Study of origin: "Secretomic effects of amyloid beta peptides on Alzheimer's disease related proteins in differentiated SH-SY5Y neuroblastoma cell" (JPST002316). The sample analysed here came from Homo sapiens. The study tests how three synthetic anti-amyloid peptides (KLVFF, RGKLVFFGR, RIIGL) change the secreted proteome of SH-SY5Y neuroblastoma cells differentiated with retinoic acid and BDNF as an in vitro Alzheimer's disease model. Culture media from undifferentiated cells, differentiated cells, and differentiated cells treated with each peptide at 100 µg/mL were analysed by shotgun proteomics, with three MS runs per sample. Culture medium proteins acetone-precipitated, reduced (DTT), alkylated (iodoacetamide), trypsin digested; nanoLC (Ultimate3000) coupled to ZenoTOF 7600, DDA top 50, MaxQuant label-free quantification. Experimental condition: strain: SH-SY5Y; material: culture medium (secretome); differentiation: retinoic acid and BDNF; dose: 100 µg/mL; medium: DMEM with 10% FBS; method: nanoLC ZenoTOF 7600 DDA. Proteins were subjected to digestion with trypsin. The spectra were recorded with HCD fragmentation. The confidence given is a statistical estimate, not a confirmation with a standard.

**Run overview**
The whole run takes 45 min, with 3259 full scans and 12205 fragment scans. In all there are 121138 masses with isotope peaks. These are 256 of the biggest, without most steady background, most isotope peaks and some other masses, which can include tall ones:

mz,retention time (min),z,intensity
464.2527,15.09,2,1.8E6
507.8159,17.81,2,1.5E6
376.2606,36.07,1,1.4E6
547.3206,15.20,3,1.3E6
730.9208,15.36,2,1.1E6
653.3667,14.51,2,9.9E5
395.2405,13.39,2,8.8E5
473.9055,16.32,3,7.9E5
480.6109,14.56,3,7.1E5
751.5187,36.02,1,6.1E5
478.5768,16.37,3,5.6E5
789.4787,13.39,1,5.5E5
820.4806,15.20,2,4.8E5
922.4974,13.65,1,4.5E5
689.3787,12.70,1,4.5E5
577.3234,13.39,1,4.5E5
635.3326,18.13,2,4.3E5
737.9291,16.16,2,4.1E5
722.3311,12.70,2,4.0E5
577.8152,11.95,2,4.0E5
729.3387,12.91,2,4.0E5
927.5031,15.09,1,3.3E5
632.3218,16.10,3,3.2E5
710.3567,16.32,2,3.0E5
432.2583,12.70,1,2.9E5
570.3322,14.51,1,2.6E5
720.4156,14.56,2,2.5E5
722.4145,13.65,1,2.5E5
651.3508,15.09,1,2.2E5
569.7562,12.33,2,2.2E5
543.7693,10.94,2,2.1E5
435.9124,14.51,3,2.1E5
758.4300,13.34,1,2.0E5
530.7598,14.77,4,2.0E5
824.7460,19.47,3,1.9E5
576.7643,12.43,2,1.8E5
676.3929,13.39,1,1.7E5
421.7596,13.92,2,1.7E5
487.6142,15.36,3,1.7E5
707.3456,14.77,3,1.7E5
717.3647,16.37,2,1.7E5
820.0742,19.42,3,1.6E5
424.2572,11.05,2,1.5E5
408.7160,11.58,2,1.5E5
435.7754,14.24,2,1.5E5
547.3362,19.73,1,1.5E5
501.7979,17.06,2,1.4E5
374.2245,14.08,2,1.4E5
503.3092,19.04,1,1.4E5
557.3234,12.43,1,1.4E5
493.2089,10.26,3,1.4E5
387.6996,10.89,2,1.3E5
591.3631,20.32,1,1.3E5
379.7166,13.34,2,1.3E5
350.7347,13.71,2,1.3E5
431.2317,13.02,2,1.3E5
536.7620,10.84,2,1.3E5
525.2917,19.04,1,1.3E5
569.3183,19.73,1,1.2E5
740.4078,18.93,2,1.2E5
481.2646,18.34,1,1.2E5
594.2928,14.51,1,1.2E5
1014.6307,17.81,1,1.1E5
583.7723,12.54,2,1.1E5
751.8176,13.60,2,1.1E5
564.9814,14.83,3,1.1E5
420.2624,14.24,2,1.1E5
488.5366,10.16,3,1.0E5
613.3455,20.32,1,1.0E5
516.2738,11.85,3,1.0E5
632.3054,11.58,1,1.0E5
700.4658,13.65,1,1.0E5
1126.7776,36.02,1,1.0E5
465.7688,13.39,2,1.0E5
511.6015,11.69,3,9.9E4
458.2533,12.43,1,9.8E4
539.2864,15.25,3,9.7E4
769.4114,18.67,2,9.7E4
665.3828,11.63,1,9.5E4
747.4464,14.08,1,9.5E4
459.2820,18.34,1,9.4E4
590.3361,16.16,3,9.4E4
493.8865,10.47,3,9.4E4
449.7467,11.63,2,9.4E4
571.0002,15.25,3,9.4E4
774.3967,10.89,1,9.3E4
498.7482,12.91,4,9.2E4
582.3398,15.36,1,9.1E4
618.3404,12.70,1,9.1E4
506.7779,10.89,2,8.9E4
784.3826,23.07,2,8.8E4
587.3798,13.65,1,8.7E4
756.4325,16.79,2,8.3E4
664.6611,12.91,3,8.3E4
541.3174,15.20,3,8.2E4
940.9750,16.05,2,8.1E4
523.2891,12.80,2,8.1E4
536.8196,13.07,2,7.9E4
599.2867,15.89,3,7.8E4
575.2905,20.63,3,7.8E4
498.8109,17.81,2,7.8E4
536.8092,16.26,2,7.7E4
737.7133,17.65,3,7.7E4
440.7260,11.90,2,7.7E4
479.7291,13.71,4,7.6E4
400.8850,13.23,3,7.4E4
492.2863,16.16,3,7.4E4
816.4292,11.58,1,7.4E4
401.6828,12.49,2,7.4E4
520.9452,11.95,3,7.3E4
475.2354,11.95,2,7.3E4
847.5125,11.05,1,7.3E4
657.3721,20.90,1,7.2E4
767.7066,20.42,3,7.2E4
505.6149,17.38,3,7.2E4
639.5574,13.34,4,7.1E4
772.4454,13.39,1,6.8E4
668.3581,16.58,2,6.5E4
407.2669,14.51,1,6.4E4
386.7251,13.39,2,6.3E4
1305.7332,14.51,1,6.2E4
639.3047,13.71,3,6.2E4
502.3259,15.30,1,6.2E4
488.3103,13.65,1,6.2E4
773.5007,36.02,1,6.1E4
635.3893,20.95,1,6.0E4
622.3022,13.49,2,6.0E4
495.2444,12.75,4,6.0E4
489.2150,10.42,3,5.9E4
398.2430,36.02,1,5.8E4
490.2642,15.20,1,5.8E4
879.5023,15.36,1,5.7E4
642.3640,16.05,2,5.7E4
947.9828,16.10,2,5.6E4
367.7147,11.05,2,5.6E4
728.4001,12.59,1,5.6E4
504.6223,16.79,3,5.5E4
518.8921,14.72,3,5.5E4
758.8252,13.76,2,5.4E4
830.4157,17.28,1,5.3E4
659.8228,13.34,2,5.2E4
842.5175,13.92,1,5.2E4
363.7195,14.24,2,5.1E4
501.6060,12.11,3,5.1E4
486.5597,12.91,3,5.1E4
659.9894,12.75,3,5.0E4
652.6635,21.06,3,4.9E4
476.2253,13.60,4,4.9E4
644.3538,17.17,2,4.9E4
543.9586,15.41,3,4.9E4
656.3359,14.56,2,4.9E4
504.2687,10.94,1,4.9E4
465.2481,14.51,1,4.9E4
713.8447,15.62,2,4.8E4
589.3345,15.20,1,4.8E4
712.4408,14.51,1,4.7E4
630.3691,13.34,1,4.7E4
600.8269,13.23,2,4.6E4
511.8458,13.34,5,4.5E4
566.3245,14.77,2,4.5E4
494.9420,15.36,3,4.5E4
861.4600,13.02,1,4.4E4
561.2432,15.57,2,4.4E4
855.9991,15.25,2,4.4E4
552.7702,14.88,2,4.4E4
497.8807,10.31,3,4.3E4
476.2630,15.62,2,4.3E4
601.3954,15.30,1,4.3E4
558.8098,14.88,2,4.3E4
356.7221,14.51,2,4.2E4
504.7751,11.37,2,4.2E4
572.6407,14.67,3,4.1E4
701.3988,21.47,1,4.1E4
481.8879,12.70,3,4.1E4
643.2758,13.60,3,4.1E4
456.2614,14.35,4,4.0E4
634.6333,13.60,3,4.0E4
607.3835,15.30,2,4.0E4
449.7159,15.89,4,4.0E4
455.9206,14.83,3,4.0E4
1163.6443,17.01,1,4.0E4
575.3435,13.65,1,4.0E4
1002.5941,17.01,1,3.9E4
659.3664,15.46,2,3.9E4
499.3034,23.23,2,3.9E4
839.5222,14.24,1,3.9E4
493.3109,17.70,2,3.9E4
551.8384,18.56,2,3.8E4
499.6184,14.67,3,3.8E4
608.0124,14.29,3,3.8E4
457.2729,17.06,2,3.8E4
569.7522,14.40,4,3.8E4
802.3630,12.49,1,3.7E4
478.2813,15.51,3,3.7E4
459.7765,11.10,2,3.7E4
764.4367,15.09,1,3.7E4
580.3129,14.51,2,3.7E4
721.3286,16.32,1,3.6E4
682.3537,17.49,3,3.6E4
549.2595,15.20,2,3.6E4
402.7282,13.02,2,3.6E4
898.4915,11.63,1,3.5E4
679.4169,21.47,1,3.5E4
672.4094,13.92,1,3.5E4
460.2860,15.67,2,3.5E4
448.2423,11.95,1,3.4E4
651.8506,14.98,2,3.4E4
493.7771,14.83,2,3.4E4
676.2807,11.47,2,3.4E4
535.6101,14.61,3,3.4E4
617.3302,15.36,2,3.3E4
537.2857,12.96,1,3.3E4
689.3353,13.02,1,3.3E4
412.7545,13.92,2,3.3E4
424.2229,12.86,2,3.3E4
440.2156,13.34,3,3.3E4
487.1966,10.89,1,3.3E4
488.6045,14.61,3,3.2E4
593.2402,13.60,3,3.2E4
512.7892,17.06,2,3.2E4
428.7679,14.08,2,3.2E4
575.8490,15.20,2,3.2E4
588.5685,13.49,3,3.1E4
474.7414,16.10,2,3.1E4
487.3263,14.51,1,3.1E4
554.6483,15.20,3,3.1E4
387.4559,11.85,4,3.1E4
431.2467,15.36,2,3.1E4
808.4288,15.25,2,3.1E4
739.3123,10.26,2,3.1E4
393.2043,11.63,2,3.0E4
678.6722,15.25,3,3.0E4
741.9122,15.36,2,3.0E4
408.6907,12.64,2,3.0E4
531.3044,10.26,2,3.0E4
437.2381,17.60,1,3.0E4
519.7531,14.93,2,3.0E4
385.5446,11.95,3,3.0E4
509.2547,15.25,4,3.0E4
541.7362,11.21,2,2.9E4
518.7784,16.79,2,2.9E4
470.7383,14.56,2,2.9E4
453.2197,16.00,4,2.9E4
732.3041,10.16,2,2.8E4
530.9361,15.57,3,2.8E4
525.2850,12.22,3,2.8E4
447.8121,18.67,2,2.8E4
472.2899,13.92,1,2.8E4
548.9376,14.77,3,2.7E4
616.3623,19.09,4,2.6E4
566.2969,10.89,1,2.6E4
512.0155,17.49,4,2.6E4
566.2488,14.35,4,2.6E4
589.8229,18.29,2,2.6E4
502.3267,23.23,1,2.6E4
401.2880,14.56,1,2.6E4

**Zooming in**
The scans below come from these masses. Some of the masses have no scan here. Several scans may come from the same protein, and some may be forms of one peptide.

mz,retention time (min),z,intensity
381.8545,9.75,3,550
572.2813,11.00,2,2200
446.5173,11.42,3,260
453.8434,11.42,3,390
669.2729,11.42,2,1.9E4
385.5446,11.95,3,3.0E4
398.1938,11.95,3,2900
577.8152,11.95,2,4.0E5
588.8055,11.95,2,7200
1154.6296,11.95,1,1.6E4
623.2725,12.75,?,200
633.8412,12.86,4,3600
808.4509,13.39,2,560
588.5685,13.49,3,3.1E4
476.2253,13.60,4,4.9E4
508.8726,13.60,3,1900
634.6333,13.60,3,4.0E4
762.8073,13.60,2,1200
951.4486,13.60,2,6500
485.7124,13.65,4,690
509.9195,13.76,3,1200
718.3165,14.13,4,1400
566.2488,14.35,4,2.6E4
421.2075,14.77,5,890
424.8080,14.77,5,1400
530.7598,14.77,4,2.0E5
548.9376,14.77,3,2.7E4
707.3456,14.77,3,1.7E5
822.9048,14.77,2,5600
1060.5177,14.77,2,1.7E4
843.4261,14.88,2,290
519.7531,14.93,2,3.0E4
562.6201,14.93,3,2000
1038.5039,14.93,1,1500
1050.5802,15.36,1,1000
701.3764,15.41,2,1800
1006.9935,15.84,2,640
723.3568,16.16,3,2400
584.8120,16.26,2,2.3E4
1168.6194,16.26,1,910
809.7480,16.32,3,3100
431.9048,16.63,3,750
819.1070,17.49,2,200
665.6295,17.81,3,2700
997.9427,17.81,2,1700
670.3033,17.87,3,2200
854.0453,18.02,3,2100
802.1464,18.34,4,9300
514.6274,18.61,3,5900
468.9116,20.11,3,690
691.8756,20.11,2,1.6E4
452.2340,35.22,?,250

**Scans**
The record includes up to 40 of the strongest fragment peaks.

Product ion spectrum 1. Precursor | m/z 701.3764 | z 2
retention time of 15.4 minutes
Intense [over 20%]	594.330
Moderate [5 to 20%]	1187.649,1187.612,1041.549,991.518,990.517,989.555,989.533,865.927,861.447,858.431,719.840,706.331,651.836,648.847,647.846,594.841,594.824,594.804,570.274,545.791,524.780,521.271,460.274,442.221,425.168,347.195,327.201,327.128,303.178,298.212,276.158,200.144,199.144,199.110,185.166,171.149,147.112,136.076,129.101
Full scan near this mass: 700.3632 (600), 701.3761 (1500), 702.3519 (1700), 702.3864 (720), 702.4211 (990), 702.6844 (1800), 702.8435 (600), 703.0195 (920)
Ions assigned: none
Interpretation: unknown

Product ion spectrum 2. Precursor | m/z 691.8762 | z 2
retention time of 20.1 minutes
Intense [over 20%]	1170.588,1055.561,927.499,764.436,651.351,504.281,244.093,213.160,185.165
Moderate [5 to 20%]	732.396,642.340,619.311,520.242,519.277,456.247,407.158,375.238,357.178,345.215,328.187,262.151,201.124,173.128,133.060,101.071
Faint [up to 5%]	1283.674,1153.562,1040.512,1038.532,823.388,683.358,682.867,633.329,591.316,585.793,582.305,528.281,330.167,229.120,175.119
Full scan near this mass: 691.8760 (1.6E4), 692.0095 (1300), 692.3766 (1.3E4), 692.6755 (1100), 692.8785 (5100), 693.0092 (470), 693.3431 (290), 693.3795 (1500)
Ions assigned: 175.119: y1, 262.151: y2, 375.238: y3, 504.281: y4, 651.351: y5, 764.436: y6, 927.499: y7, 1055.561: y8, 528.281: y8++, 1170.588: y9, 585.793: y9++, 1283.674: y10, 642.340: y10++, 213.160: b2, 328.187: b3, 456.247: b4, 619.311: b5, 732.396: b6, 1038.532: y8-NH3, 519.277: y8-H2O++, 1153.562: y9-NH3, 185.165: a2, 591.316: a5, 682.867: p-H2O++, 683.358: p-NH3++, 173.128: internal-LS-CO, 201.124: internal-LS, 229.120: internal-LD, 244.093: internal-DQ, 330.167: internal-ELS, 357.178: internal-LDQ, 407.158: internal-DQY, 520.242: internal-LDQY, 101.071: Imm-Q
Interpretation: VLDQYIFELSR
How sure: confident, 99%
Lower-ranked matches: none found

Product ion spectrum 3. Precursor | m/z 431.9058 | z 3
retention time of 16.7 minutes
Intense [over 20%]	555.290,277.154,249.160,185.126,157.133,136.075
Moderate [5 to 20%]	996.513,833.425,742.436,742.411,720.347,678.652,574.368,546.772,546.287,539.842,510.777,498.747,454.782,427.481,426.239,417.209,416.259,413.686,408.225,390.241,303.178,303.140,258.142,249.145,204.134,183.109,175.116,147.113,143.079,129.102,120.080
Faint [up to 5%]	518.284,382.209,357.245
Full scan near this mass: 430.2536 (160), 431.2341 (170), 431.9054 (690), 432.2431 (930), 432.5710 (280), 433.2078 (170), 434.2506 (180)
Ions assigned: 175.116: y1, 303.178: y2, 720.347: y6, 833.425: y7, 417.209: y7++, 498.747: y8++, 555.290: y9++, 408.225: y10+++, 185.126: b2, 574.368: b5, 546.287: y9-H2O++, 546.772: y9-NH3++, 157.133: a2, 249.160: internal-LY-CO, 277.154: internal-LY, 390.241: internal-ILY, 136.075: Imm-Y
Interpretation: AILYLNT[Dehydrated]GYQR
How sure: fairly confident, 85%
Lower-ranked matches: none found

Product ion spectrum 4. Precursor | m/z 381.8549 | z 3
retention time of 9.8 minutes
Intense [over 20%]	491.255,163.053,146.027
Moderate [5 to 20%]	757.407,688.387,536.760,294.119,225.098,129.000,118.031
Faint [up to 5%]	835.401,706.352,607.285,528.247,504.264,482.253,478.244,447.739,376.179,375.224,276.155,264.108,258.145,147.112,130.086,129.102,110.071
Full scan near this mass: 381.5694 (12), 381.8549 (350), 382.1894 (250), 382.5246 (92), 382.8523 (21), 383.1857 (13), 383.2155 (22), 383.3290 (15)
Ions assigned: 688.387: y6, 264.108: b3-H2O, 376.179: p-NH3+++, 110.071: Imm-H
Interpretation: GSHC[Propionamide]LEVTVQ
How sure: tentative, 40%
Lower-ranked matches: KEYMDSLEK with an M+1 precursor, doubtful, 20%
The fragments do not clearly separate these candidates.

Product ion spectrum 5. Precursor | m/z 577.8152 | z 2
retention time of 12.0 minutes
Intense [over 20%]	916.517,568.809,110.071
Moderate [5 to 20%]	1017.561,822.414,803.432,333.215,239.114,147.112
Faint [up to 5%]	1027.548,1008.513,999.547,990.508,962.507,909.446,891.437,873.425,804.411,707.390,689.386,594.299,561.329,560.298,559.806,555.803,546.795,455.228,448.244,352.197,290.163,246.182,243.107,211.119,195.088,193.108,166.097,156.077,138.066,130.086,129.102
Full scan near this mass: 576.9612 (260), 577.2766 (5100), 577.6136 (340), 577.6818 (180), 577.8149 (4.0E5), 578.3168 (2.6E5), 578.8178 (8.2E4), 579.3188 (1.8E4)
Ions assigned: 147.112: y1, 246.182: y2, 333.215: y3, 448.244: y4, 561.329: y5, 689.386: y6, 803.432: y7, 916.517: y8, 1017.561: y9, 239.114: b2, 352.197: b3, 594.299: b5, 707.390: b6, 822.414: b7, 909.446: b8, 455.228: b8++, 1008.513: b9, 129.102: y1-H2O, 130.086: y1-NH3, 999.547: y9-H2O, 804.411: b7-H2O, 891.437: b8-H2O, 990.508: b9-H2O, 211.119: a2, 568.809: p-H2O++, 110.071: Imm-H
Interpretation: HTLNQIDSVK
How sure: confident, 99%
Lower-ranked matches: none found

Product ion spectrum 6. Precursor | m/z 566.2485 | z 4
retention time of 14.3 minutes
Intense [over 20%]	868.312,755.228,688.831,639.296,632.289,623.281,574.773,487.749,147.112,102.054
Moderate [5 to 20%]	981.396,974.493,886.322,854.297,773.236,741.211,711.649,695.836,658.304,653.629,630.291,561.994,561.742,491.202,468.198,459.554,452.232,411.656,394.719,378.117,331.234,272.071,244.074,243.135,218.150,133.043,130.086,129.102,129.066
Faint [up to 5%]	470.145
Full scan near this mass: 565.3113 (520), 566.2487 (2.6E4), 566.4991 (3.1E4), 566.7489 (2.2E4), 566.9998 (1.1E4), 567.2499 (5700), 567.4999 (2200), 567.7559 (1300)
Ions assigned: 147.112: y1, 218.150: y2, 331.234: y3, 394.719: y7++, 452.232: y8++, 974.493: y9, 487.749: y9++, 632.289: y11++, 688.831: y12++, 459.554: y12+++, 658.304: y17+++, 711.649: y18+++, 773.236: b6, 886.322: b7, 129.102: y1-H2O, 130.086: y1-NH3, 623.281: y11-H2O++, 272.071: b2-H2O, 755.228: b6-H2O, 378.117: b6-H2O++, 868.312: b7-H2O, 981.396: b8-H2O, 491.202: b8-H2O++, 102.054: a1, 561.742: p-H2O++++, 561.994: p-NH3++++, 243.135: internal-LE, 133.043: Imm-C(cam)
Interpretation: EC[Carbamidomethyl]C[Propionamide]HGDLLEC[Carbamidomethyl]ADDRADLAK
How sure: leaning, 70%
Lower-ranked matches: none found

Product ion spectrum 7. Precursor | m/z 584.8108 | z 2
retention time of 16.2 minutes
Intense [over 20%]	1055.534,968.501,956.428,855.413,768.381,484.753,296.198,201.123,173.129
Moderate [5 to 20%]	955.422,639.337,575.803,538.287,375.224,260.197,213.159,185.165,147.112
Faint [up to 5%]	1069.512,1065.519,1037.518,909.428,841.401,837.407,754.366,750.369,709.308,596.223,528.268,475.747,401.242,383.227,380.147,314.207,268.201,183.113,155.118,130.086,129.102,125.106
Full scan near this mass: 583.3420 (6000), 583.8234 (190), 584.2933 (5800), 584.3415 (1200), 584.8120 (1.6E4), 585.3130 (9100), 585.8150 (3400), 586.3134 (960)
Ions assigned: 147.112: y1, 260.197: y2, 375.224: y3, 538.287: y4, 639.337: y5, 768.381: y6, 855.413: y7, 968.501: y8, 484.753: y8++, 1055.534: y9, 528.268: y9++, 201.123: b2, 314.207: b3, 401.242: b4, 909.428: b8, 129.102: y1-H2O, 130.086: y1-NH3, 750.369: y6-H2O, 837.407: y7-H2O, 475.747: y8-H2O++, 1037.518: y9-H2O, 183.113: b2-H2O, 296.198: b3-H2O, 383.227: b4-H2O, 173.129: a2, 575.803: p-H2O++, 380.147: internal-TYD
Interpretation: LSISETYDLK
How sure: confident, 99%
Lower-ranked matches: none found

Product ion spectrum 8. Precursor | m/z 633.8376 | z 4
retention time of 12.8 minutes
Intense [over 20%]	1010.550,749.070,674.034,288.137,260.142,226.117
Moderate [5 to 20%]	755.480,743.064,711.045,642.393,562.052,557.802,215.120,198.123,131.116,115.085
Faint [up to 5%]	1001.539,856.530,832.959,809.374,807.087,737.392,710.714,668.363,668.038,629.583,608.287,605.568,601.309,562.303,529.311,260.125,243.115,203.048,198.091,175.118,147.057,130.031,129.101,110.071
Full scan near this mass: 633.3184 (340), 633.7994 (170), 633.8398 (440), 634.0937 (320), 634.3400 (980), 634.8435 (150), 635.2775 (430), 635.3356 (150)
Ions assigned: 175.118: y1, 529.311: y5, 642.393: y6, 755.480: y7, 856.530: y8, 1010.550: y17++, 674.034: y17+++, 749.070: y19+++, 562.052: y19++++, 807.087: y20+++, 605.568: y20++++, 288.137: b2, 1001.539: y17-H2O++, 260.142: a2, 629.583: p-NH3++++, 198.123: internal-PQ-CO, 226.117: internal-PQ, 110.071: Imm-H, 562.303: y19++++ M+1
Interpretation: IC[Propionamide]PQPEEHRIQHHTLLASPVR
How sure: tentative, 40%
Lower-ranked matches: none found

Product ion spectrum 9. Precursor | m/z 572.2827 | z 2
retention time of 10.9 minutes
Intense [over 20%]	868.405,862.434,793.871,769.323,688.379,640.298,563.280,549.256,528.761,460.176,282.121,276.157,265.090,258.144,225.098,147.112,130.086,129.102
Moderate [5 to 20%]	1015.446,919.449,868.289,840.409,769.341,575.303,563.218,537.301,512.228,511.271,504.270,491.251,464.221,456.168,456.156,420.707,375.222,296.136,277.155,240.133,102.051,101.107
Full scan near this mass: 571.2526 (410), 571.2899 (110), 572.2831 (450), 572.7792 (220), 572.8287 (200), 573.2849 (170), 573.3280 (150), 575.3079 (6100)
Ions assigned: 147.112: y1, 276.157: y2, 1015.446: y9, 868.405: b8, 129.102: y1-H2O, 130.086: y1-NH3, 258.144: y2-H2O, 101.107: a1, 840.409: a8, 563.280: p-H2O++
Interpretation: KMEGHDGIEK
How sure: doubtful, 25%
Lower-ranked matches: none found

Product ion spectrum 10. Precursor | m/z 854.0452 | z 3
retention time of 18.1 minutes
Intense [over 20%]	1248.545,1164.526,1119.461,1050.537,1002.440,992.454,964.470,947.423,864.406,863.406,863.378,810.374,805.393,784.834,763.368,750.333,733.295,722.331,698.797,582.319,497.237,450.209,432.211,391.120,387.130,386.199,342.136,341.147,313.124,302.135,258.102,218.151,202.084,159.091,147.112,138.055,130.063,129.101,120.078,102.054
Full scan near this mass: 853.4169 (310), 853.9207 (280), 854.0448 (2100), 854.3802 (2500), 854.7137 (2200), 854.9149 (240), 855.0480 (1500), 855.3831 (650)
Ions assigned: 147.112: y1, 218.151: y2, 763.368: y6, 864.406: y7, 784.834: y13++, 750.333: b8, 863.406: b9, 992.454: b10, 722.331: a8, 202.084: internal-SGG, 302.135: internal-ETA, 102.054: Imm-E, 159.091: Imm-W
Interpretation: WSGFSGGAIEC[Carbamidomethyl]ETAENTEEC[Propionamide]IAK
How sure: doubtful, 35%
Lower-ranked matches: none found

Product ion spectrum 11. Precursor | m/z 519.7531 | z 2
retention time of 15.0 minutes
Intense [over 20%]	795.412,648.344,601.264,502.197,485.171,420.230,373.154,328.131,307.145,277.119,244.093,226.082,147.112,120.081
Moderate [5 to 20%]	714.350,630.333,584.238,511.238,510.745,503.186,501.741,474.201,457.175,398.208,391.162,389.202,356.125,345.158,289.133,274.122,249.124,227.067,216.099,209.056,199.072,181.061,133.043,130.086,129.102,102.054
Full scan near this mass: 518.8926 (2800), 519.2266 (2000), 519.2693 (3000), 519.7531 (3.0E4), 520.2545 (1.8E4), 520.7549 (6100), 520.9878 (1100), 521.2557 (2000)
Ions assigned: 147.112: y1, 307.145: y2, 420.230: y3, 648.344: y5, 795.412: y6, 398.208: y6++, 244.093: b2, 391.162: b3, 129.102: y1-H2O, 130.086: y1-NH3, 289.133: y2-H2O, 630.333: y5-H2O, 389.202: y6-H2O++, 226.082: b2-H2O, 227.067: b2-NH3, 373.154: b3-H2O, 502.197: b4-H2O, 503.186: b4-NH3, 601.264: b5-H2O, 714.350: b6-H2O, 102.054: a1, 216.099: a2, 510.745: p-H2O++, 511.238: p-NH3++, 249.124: internal-FE-CO, 274.122: internal-LC[Carbamidomethyl], 277.119: internal-FE, 120.081: Imm-F, 133.043: Imm-C(cam)
Interpretation: ENFEVLC[Carbamidomethyl]K
How sure: confident, 99%
Lower-ranked matches: none found

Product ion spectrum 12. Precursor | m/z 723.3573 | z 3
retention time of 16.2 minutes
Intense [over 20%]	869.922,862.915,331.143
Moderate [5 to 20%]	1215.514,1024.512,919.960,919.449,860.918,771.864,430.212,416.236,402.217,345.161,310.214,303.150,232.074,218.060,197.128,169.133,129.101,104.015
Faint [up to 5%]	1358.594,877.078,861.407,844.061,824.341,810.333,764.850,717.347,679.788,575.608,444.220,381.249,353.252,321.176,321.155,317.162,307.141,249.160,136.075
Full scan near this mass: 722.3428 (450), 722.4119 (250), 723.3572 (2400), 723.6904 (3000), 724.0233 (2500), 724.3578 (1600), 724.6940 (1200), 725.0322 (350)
Ions assigned: 307.141: y2, 810.333: y7, 1215.514: y10, 1358.594: y11, 679.788: y11++, 771.864: y13++, 869.922: y15++, 919.449: y16++, 218.060: b2, 331.143: b3, 430.212: b4, 129.101: y1-H2O, 860.918: y15-H2O++, 861.407: y15-NH3++, 303.150: a3, 402.217: a4, 717.347: p-H2O+++, 169.133: internal-VP-CO, 197.128: internal-VP, 310.214: internal-LVP, 381.249: internal-PVLA, 136.075: Imm-Y
Interpretation: C[Carbamidomethyl]GLVPVLAE[Methyl]NYKTEGESC[Carbamidomethyl]K
How sure: doubtful, 25%
Lower-ranked matches: none found

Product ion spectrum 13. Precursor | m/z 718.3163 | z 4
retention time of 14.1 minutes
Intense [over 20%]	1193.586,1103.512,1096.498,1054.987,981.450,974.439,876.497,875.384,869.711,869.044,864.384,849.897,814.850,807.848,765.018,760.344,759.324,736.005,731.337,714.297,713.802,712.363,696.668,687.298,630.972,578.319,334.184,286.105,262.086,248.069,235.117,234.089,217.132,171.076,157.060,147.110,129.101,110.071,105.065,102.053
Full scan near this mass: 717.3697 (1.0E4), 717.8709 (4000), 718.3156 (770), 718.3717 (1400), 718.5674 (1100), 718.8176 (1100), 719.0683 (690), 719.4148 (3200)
Ions assigned: 147.110: y1, 712.363: y6, 687.298: y11++, 814.850: y14++, 981.450: y17++, 1054.987: y18++, 1103.512: y19++, 736.005: y19+++, 765.018: y20+++, 248.069: b2, 129.101: y1-H2O, 713.802: p-H2O++++, 110.071: Imm-H
Interpretation: SC[Carbamidomethyl]ESNSPFPVHPGTPE[Methyl]C[Carbamidomethyl]C[Carbamidomethyl]THEGLEK
How sure: doubtful, 35%
Lower-ranked matches: none found

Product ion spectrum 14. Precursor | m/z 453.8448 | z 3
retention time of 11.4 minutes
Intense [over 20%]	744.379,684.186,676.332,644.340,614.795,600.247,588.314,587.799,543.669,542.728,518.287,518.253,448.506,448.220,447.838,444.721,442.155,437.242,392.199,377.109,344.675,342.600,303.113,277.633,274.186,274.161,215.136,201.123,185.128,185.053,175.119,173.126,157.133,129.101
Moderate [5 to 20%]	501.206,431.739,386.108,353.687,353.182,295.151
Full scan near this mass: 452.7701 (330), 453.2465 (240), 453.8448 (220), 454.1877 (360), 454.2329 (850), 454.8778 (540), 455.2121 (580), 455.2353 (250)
Ions assigned: 175.119: y1, 274.186: y2, 518.253: y4, 295.151: y5++, 676.332: y6, 542.728: y10++, 600.247: y11++, 684.186: b6, 447.838: p-H2O+++
Interpretation: C[Carbamidomethyl]DSSPDSAEDVR plus a sodium ion in place of a proton (+21.982 Da), site not determined
How sure: fairly confident, 90%
Lower-ranked matches: none found

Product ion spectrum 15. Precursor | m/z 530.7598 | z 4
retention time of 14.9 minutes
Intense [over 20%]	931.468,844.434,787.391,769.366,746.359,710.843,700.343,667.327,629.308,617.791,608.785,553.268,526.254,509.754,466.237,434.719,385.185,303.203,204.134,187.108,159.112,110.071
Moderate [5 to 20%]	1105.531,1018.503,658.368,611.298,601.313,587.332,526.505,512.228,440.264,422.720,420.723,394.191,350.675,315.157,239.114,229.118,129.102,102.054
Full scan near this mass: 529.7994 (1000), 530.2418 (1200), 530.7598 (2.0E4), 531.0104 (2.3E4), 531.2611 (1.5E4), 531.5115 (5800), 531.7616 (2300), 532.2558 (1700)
Ions assigned: 204.134: y2, 303.203: y3, 440.264: y4, 587.332: y5, 658.368: y6, 844.434: y8, 422.720: y8++, 931.468: y9, 466.237: y9++, 1018.503: y10, 509.754: y10++, 1105.531: y11, 553.268: y11++, 617.791: y12++, 667.327: y13++, 710.843: y14++, 746.359: y15++, 239.114: b2, 629.308: b6, 315.157: b6++, 700.343: b7, 350.675: b7++, 394.191: b8++, 129.102: y1-H2O, 187.108: y2-NH3, 608.785: y12-H2O++, 512.228: b5-H2O, 611.298: b6-H2O, 769.366: b8-H2O, 385.185: b8-H2O++, 434.719: b9-H2O++, 601.313: a6, 526.254: p-H2O++++, 526.505: p-NH3++++, 229.118: internal-VE, 102.054: Imm-E, 110.071: Imm-H
Interpretation: HTFSGVASVESSSGEAFHVGK
How sure: confident, 99%
Lower-ranked matches: none found

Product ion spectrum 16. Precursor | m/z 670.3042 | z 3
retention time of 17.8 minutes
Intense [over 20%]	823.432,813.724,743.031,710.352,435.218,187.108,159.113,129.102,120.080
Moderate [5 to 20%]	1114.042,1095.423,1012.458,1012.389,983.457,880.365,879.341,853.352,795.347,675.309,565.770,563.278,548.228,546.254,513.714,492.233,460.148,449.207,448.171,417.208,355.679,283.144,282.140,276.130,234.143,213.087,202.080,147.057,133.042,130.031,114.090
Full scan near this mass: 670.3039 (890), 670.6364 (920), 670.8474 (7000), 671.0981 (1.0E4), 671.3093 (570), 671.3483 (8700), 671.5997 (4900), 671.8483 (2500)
Ions assigned: 234.143: y2, 435.218: y4, 563.278: y5, 282.140: y5++, 710.352: y6, 355.679: y6++, 823.432: y7, 983.457: y8, 492.233: y8++, 565.770: y9++, 187.108: b2, 879.341: b8, 129.102: y1-H2O, 417.208: y4-H2O, 546.254: y5-NH3, 795.347: y13-NH3++, 159.113: a2, 202.080: internal-SN, 120.080: Imm-F, 133.042: Imm-C(cam)
Interpretation: SVTDC[Propionamide]TSNFC[Carbamidomethyl]LFQSNSK
How sure: leaning, 65%
Lower-ranked matches: none found

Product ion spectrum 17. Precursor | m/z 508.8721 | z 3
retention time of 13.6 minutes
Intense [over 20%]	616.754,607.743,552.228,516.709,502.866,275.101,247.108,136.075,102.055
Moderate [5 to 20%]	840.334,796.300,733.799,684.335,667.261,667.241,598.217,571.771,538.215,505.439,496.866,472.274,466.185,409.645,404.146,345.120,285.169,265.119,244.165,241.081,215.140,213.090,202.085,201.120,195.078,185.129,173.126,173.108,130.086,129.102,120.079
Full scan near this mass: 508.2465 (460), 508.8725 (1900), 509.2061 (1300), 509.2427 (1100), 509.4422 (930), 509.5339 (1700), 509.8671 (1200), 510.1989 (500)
Ions assigned: 538.215: y4, 345.120: y5++, 409.645: y6++, 466.185: y7++, 516.709: y8++, 552.228: y9++, 616.754: y10++, 129.102: y1-H2O, 130.086: y1-NH3, 201.120: y2-NH3, 607.743: y10-H2O++, 275.101: b2-H2O, 404.146: b3-H2O, 102.055: a1, 265.119: a2, 502.866: p-H2O+++, 215.140: internal-TL, 136.075: Imm-Y
Interpretation: EYEATLEEC[Carbamidomethyl]C[Carbamidomethyl]AK + a sodium ion in place of a proton (+21.982 Da) (site open)
How sure: fairly confident, 90%
Lower-ranked matches: none found

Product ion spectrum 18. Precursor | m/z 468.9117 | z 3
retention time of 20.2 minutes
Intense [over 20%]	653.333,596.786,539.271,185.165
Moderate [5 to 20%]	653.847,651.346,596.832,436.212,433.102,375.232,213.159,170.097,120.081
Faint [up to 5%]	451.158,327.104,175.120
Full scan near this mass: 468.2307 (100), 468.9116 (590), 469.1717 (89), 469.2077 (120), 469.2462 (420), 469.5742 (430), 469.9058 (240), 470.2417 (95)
Relative to scan 2, the neutral mass is about 21.98 Da heavier. Recurring here: that scan's b2, y1 and y3. Moved by the same mass, divided by the ion's charge: that scan's y8++ to 539.271, y9++ to 596.786, y10++ to 653.333.
Ions assigned: 175.120: y1, 375.232: y3, 539.271: y8++, 596.786: y9++, 653.333: y10++, 213.159: b2, 185.165: a2, 120.081: Imm-F
Interpretation: VLDQYIFELSR plus a sodium ion in place of a proton (+21.982 Da), site not determined
How sure: fairly confident, 90%
Lower-ranked matches: none found

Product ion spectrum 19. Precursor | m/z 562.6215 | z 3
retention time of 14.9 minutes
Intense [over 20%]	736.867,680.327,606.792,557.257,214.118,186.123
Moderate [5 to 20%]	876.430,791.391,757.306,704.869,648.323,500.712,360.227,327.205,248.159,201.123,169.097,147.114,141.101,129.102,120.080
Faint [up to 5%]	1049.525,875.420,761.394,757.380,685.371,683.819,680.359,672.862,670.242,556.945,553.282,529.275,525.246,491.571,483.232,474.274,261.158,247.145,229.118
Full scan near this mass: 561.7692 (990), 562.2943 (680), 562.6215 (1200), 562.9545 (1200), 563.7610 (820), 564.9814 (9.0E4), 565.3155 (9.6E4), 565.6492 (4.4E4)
Ions assigned: 757.306: y7, 500.712: y9++, 557.257: y10++, 606.792: y11++, 680.327: y12++, 736.867: y13++, 214.118: b2, 327.205: b3, 474.274: b4, 648.323: y12-CH4SO++, 704.869: y13-CH4SO++, 186.123: a2, 556.945: p-NH3+++, 201.123: internal-ID-CO, 229.118: internal-ID, 247.145: internal-FV, 360.227: internal-VIF, 120.080: Imm-F
Interpretation: NVIFVIDKSGSM[Oxidation]M[Oxidation]GR
How sure: fairly confident, 90%
Lower-ranked matches: none found

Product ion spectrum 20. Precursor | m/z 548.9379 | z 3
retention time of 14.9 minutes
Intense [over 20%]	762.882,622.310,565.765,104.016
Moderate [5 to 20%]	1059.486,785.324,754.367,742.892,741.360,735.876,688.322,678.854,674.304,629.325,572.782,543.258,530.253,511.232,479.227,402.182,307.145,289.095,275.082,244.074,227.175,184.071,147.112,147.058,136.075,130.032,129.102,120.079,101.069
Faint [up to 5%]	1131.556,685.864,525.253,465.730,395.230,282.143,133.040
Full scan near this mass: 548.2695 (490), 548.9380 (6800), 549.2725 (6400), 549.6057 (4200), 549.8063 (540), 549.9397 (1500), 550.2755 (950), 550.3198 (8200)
Ions assigned: 147.112: y1, 307.145: y2, 511.232: y4, 674.304: y5, 465.730: y7++, 1059.486: y8, 530.253: y8++, 565.765: y9++, 622.310: y10++, 678.854: y11++, 735.876: y12++, 289.095: b2, 402.182: b3, 129.102: y1-H2O, 785.324: y6-NH3, 147.058: a1, 543.258: p-NH3+++, 120.079: Imm-F, 136.075: Imm-Y
Interpretation: C[Propionamide]NLLAEKQYGFC[Carbamidomethyl]K
How sure: fairly confident, 90%
Lower-ranked matches: none found

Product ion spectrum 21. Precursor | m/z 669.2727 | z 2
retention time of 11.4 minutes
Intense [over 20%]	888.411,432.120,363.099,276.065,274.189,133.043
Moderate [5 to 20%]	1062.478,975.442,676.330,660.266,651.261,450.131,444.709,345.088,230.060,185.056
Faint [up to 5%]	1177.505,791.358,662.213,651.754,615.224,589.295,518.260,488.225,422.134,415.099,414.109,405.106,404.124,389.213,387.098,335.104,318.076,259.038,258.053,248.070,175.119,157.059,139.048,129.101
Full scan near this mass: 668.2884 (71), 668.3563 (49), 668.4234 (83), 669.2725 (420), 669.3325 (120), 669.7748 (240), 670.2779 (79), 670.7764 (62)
Relative to scan 14, this peptide measures about 21.98 Da lighter. Shared peaks include that scan's y1, y2, y4 and y6. Shifted by that mass: that scan's b6 to 662.213.
Ions assigned: 175.119: y1, 274.189: y2, 389.213: y3, 518.260: y4, 589.295: y5, 676.330: y6, 791.358: y7, 888.411: y8, 444.709: y8++, 975.442: y9, 488.225: y9++, 1062.478: y10, 1177.505: y11, 276.065: b2, 363.099: b3, 450.131: b4, 662.213: b6, 258.053: b2-H2O, 345.088: b3-H2O, 432.120: b4-H2O, 133.043: a1, 248.070: a2, 335.104: a3, 422.134: a4, 660.266: p-H2O++
Interpretation: C[Carbamidomethyl]DSSPDSAEDVR
How sure: confident, 99%
Lower-ranked matches: none found

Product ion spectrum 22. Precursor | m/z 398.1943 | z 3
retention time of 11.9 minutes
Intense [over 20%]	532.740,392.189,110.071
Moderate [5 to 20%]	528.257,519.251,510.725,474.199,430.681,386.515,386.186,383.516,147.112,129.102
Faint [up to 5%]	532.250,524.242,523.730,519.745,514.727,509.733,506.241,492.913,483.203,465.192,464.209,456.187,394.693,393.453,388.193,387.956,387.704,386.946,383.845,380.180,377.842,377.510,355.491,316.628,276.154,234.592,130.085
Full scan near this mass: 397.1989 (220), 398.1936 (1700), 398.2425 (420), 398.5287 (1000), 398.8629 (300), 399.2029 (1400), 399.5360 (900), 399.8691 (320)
Ions assigned: none
Interpretation: no peptide assigned

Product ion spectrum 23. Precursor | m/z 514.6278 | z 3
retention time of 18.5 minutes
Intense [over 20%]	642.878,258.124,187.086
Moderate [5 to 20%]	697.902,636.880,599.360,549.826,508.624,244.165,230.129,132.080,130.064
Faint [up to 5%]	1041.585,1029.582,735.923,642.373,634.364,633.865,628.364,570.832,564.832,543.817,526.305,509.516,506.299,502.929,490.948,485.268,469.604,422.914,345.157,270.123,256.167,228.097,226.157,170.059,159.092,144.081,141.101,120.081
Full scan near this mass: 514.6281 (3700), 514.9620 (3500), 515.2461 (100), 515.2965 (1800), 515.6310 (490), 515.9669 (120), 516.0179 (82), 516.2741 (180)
Ions assigned: none
Interpretation: no confident match

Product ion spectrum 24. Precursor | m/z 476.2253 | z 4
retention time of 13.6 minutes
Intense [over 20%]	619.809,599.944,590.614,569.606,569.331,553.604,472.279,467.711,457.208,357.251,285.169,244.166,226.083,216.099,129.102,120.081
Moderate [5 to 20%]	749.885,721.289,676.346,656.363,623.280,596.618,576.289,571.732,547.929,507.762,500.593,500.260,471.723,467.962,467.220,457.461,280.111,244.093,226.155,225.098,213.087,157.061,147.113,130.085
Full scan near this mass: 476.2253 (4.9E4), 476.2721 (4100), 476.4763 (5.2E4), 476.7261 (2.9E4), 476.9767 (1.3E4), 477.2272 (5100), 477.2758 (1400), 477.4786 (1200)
Ions assigned: 147.113: y1, 244.166: y2, 357.251: y3, 472.279: y4, 569.331: y5, 285.169: y5++, 656.363: y6, 507.762: y9++, 576.289: y10++, 619.809: y11++, 676.346: y12++, 749.885: y13++, 500.260: y13+++, 553.604: y14+++, 596.618: y15+++, 244.093: b2, 129.102: y1-H2O, 130.085: y1-NH3, 226.155: y2-H2O, 226.083: b2-H2O, 216.099: a2, 471.723: p-H2O++++, 213.087: internal-PD, 225.098: internal-SH, 120.081: Imm-F, 500.593: y13+++ M+1
Interpretation: NEC[Carbamidomethyl]FLSHKDDSPDLPK
How sure: confident, 99%
Lower-ranked matches: none found

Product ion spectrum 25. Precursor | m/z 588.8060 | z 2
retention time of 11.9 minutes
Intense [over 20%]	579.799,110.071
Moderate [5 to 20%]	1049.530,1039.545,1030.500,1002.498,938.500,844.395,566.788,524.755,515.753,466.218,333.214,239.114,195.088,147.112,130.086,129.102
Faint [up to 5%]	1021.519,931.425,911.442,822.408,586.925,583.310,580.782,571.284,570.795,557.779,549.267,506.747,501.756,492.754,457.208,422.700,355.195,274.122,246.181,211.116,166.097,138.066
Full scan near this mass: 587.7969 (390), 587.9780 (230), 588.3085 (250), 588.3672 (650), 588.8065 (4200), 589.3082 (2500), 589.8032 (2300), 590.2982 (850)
Compared with scan 5, the neutral mass is about 21.98 Da heavier. Shared peaks include scan 5's b2, y1, y2 and y3. Shifted by that mass, divided by the ion's charge: scan 5's b7 to 844.395, b8 to 931.425, b8++ to 466.218, b9 to 1030.500, y5 to 583.310.
Ions assigned: 147.112: y1, 246.181: y2, 333.214: y3, 583.310: y5, 938.500: y8, 1039.545: y9, 239.114: b2, 844.395: b7, 422.700: b7++, 931.425: b8, 466.218: b8++, 1030.500: b9, 515.753: b9++, 129.102: y1-H2O, 130.086: y1-NH3, 1021.519: y9-H2O, 457.208: b8-H2O++, 506.747: b9-H2O++, 211.116: a2, 1002.498: a9, 579.799: p-H2O++, 110.071: Imm-H
Interpretation: HTLNQIDSVK and a sodium ion in place of a proton (+21.982 Da), position not fixed by the fragments
How sure: fairly confident, 90%
Lower-ranked matches: none found

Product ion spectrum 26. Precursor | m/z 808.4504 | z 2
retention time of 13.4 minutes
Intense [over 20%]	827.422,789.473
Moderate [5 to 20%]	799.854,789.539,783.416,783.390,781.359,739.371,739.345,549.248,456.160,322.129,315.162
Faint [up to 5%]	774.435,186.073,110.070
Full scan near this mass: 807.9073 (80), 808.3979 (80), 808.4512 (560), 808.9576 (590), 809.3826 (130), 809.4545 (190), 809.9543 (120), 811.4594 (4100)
Ions assigned: 789.473: y7, 315.162: b3, 827.422: b7
Interpretation: NLSRQIDNIAKSTR
How sure: tentative, 60%
Lower-ranked matches: none found

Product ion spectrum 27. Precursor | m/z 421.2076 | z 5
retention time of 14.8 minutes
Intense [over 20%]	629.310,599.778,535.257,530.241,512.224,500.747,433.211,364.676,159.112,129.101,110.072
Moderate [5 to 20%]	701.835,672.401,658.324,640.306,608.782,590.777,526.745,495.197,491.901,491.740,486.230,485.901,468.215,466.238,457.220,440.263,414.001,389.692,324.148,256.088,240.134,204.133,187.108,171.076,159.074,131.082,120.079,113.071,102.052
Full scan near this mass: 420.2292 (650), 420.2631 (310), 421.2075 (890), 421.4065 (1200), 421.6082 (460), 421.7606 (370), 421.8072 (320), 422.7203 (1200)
Ions assigned: 204.133: y2, 440.263: y4, 466.238: y9++, 500.747: y10++, 608.782: y12++, 658.324: y13++, 701.835: y14++, 491.901: y15+++, 530.241: b5, 629.310: b6, 129.101: y1-H2O, 187.108: y2-NH3, 491.740: y10-H2O++, 535.257: y11-H2O++, 599.778: y12-H2O++, 512.224: b5-H2O, 110.072: Imm-H, 120.079: Imm-F
Interpretation: HTFSGVASVESS[Dehydrated]SGEAFHVGK
How sure: doubtful, 25%
Lower-ranked matches: none found

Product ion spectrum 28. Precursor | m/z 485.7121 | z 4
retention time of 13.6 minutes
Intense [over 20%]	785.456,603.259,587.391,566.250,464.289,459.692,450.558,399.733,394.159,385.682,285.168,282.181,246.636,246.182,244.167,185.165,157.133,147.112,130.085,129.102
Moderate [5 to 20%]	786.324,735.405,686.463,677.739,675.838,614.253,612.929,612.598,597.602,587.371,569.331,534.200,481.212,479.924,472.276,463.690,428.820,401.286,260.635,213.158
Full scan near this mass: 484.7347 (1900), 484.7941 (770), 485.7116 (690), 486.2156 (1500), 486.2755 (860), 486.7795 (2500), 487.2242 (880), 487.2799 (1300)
Ions assigned: 147.112: y1, 244.167: y2, 472.276: y4, 569.331: y5, 285.168: y5++, 566.250: b9++, 428.820: b10+++, 129.102: y1-H2O, 130.085: y1-NH3, 677.739: b11-NH3++, 481.212: p-H2O++++
Interpretation: NEC[Carbamidomethyl]FLSHKDDSPDLPK and a calcium ion in place of two protons (+37.947 Da), position not fixed by the fragments
How sure: tentative, 40%
Lower-ranked matches: none found

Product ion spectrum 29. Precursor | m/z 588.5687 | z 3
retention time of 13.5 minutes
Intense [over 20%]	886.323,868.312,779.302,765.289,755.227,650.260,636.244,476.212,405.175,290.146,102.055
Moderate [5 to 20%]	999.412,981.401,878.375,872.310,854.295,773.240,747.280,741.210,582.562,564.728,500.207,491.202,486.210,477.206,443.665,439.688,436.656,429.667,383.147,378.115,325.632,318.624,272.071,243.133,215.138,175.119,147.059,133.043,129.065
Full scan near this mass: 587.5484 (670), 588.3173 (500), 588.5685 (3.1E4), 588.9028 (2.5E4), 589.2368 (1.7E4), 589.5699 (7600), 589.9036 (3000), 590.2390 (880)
Ions assigned: none
Interpretation: no reliable match

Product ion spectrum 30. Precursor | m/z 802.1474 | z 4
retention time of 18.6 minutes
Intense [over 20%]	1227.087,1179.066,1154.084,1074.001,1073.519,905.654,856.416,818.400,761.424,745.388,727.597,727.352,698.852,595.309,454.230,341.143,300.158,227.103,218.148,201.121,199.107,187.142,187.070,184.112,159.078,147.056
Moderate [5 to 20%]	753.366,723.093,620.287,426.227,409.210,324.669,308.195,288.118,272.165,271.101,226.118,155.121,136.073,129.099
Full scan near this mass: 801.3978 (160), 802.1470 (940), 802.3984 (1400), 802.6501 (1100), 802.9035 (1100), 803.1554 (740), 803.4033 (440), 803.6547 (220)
Ions assigned: none
Interpretation: unknown

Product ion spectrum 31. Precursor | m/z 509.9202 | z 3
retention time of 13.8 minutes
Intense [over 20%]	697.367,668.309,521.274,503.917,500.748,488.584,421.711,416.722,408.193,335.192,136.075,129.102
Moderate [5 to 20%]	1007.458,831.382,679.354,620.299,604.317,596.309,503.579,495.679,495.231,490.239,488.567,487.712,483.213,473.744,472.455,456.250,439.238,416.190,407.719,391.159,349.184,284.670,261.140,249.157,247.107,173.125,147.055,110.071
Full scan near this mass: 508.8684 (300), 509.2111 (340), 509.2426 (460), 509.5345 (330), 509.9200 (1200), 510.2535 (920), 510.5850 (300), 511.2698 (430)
Ions assigned: 408.193: y3, 521.274: y4, 261.140: y4++, 668.309: y5, 831.382: y6, 416.190: y6++, 596.309: b4, 697.367: b5, 349.184: b5++, 1007.458: b7, 129.102: y1-H2O, 391.159: y3-NH3, 679.354: b5-H2O, 421.711: b6-H2O++, 495.231: b7-H2O++, 488.584: p-CH4SO+++, 503.917: p-H2O+++, 136.075: Imm-Y
Interpretation: IRYYTYM[Oxidation]IM[Oxidation]NK
How sure: confident, 99%
Lower-ranked matches: none found

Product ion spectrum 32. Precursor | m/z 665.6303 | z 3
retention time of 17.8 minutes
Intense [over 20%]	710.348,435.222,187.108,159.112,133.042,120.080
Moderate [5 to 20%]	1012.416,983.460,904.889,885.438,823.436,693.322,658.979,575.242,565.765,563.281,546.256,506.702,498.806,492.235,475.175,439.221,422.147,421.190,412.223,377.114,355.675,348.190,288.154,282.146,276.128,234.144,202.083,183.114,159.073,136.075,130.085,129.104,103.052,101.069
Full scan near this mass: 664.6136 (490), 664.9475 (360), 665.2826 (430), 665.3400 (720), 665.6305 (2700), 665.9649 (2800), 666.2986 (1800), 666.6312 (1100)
Ions assigned: 234.144: y2, 348.190: y3, 435.222: y4, 563.281: y5, 282.146: y5++, 710.348: y6, 355.675: y6++, 823.436: y7, 412.223: y7++, 983.460: y8, 492.235: y8++, 565.765: y9++, 904.889: y15++, 187.108: b2, 288.154: b3, 1012.416: b9, 129.104: y1-H2O, 130.085: y1-NH3, 546.256: y5-NH3, 693.322: y6-NH3, 159.112: a2, 202.083: internal-SN, 377.114: internal-TDC[Carbamidomethyl], 421.190: internal-FC[Carbamidomethyl]L, 422.147: internal-NFC[Carbamidomethyl], 120.080: Imm-F, 133.042: Imm-C(cam)
Interpretation: SVTDC[Carbamidomethyl]TSNFC[Carbamidomethyl]LFQSNSK
How sure: confident, 99%
Lower-ranked matches: none found

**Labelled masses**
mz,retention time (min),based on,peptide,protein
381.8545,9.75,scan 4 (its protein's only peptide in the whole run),GSHC[Propionamide]LEVTVQ (only a guess),"MYO1A, if the peptide is right (rests on one peptide)"
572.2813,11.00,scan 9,KMEGHDGIEK (only a guess),-
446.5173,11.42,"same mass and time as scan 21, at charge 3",C[Carbamidomethyl]DSSPDSAEDVR,-
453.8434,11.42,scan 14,C[Carbamidomethyl]DSSPDSAEDVR with a sodium ion in place of a proton (+21.982 Da); the site is not settled,-
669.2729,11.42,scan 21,C[Carbamidomethyl]DSSPDSAEDVR,-
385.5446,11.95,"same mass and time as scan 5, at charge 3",HTLNQIDSVK,-
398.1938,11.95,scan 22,not assigned,-
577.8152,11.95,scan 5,HTLNQIDSVK,-
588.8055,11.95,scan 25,HTLNQIDSVK with a sodium ion in place of a proton (+21.982 Da); the site is not settled,-
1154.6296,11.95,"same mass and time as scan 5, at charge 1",HTLNQIDSVK,-
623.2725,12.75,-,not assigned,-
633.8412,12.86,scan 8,IC[Propionamide]PQPEEHRIQHHTLLASPVR (only a guess),-
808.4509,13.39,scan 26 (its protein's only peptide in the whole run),NLSRQIDNIAKSTR (uncertain),"ERVV-1 (or a close relative), if the peptide is right (rests on one peptide)"
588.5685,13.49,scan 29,not assigned,-
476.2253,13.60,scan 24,NEC[Carbamidomethyl]FLSHKDDSPDLPK,-
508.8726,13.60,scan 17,"EYEATLEEC[Carbamidomethyl]C[Carbamidomethyl]AK and a sodium ion in place of a proton (+21.982 Da), position not fixed by the fragments",-
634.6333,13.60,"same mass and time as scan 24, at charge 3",NEC[Carbamidomethyl]FLSHKDDSPDLPK,-
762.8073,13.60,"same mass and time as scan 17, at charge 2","EYEATLEEC[Carbamidomethyl]C[Carbamidomethyl]AK, carrying a sodium ion in place of a proton (+21.982 Da) at an undetermined site",-
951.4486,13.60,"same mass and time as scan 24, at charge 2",NEC[Carbamidomethyl]FLSHKDDSPDLPK,-
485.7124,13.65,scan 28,"NEC[Carbamidomethyl]FLSHKDDSPDLPK and a calcium ion in place of two protons (+37.947 Da), position not fixed by the fragments (only a guess)",-
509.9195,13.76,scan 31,IRYYTYM[Oxidation]IM[Oxidation]NK,-
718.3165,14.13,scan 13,SC[Carbamidomethyl]ESNSPFPVHPGTPE[Methyl]C[Carbamidomethyl]C[Carbamidomethyl]THEGLEK (only a guess),-
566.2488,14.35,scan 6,EC[Carbamidomethyl]C[Propionamide]HGDLLEC[Carbamidomethyl]ADDRADLAK (uncertain),-
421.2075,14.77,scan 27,HTFSGVASVESS[Dehydrated]SGEAFHVGK (only a guess),-
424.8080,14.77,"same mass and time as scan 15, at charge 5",HTFSGVASVESSSGEAFHVGK,-
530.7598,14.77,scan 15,HTFSGVASVESSSGEAFHVGK,-
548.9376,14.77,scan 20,C[Propionamide]NLLAEKQYGFC[Carbamidomethyl]K,-
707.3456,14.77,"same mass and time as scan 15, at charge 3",HTFSGVASVESSSGEAFHVGK,-
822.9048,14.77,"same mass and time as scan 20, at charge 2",C[Propionamide]NLLAEKQYGFC[Carbamidomethyl]K,-
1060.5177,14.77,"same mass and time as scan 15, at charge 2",HTFSGVASVESSSGEAFHVGK,-
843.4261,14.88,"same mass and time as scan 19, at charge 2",NVIFVIDKSGSM[Oxidation]M[Oxidation]GR,-
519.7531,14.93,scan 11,ENFEVLC[Carbamidomethyl]K,-
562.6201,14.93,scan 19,NVIFVIDKSGSM[Oxidation]M[Oxidation]GR,-
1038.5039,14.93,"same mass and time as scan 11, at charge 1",ENFEVLC[Carbamidomethyl]K,-
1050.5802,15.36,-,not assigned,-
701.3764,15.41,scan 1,not assigned,-
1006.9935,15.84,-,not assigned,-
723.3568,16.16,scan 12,C[Carbamidomethyl]GLVPVLAE[Methyl]NYKTEGESC[Carbamidomethyl]K (only a guess),-
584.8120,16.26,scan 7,LSISETYDLK,-
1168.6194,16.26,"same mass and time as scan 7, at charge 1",LSISETYDLK,-
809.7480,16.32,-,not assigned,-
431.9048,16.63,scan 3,AILYLNT[Dehydrated]GYQR,-
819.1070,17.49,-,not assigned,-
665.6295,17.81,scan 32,SVTDC[Carbamidomethyl]TSNFC[Carbamidomethyl]LFQSNSK,-
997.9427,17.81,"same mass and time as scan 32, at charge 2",SVTDC[Carbamidomethyl]TSNFC[Carbamidomethyl]LFQSNSK,-
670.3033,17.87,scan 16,SVTDC[Propionamide]TSNFC[Carbamidomethyl]LFQSNSK (uncertain),-
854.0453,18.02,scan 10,WSGFSGGAIEC[Carbamidomethyl]ETAENTEEC[Propionamide]IAK (only a guess),-
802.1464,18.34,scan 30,not assigned,-
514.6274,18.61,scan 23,not assigned,-
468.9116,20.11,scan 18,VLDQYIFELSR + a sodium ion in place of a proton (+21.982 Da) (site open),-
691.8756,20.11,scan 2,VLDQYIFELSR,-
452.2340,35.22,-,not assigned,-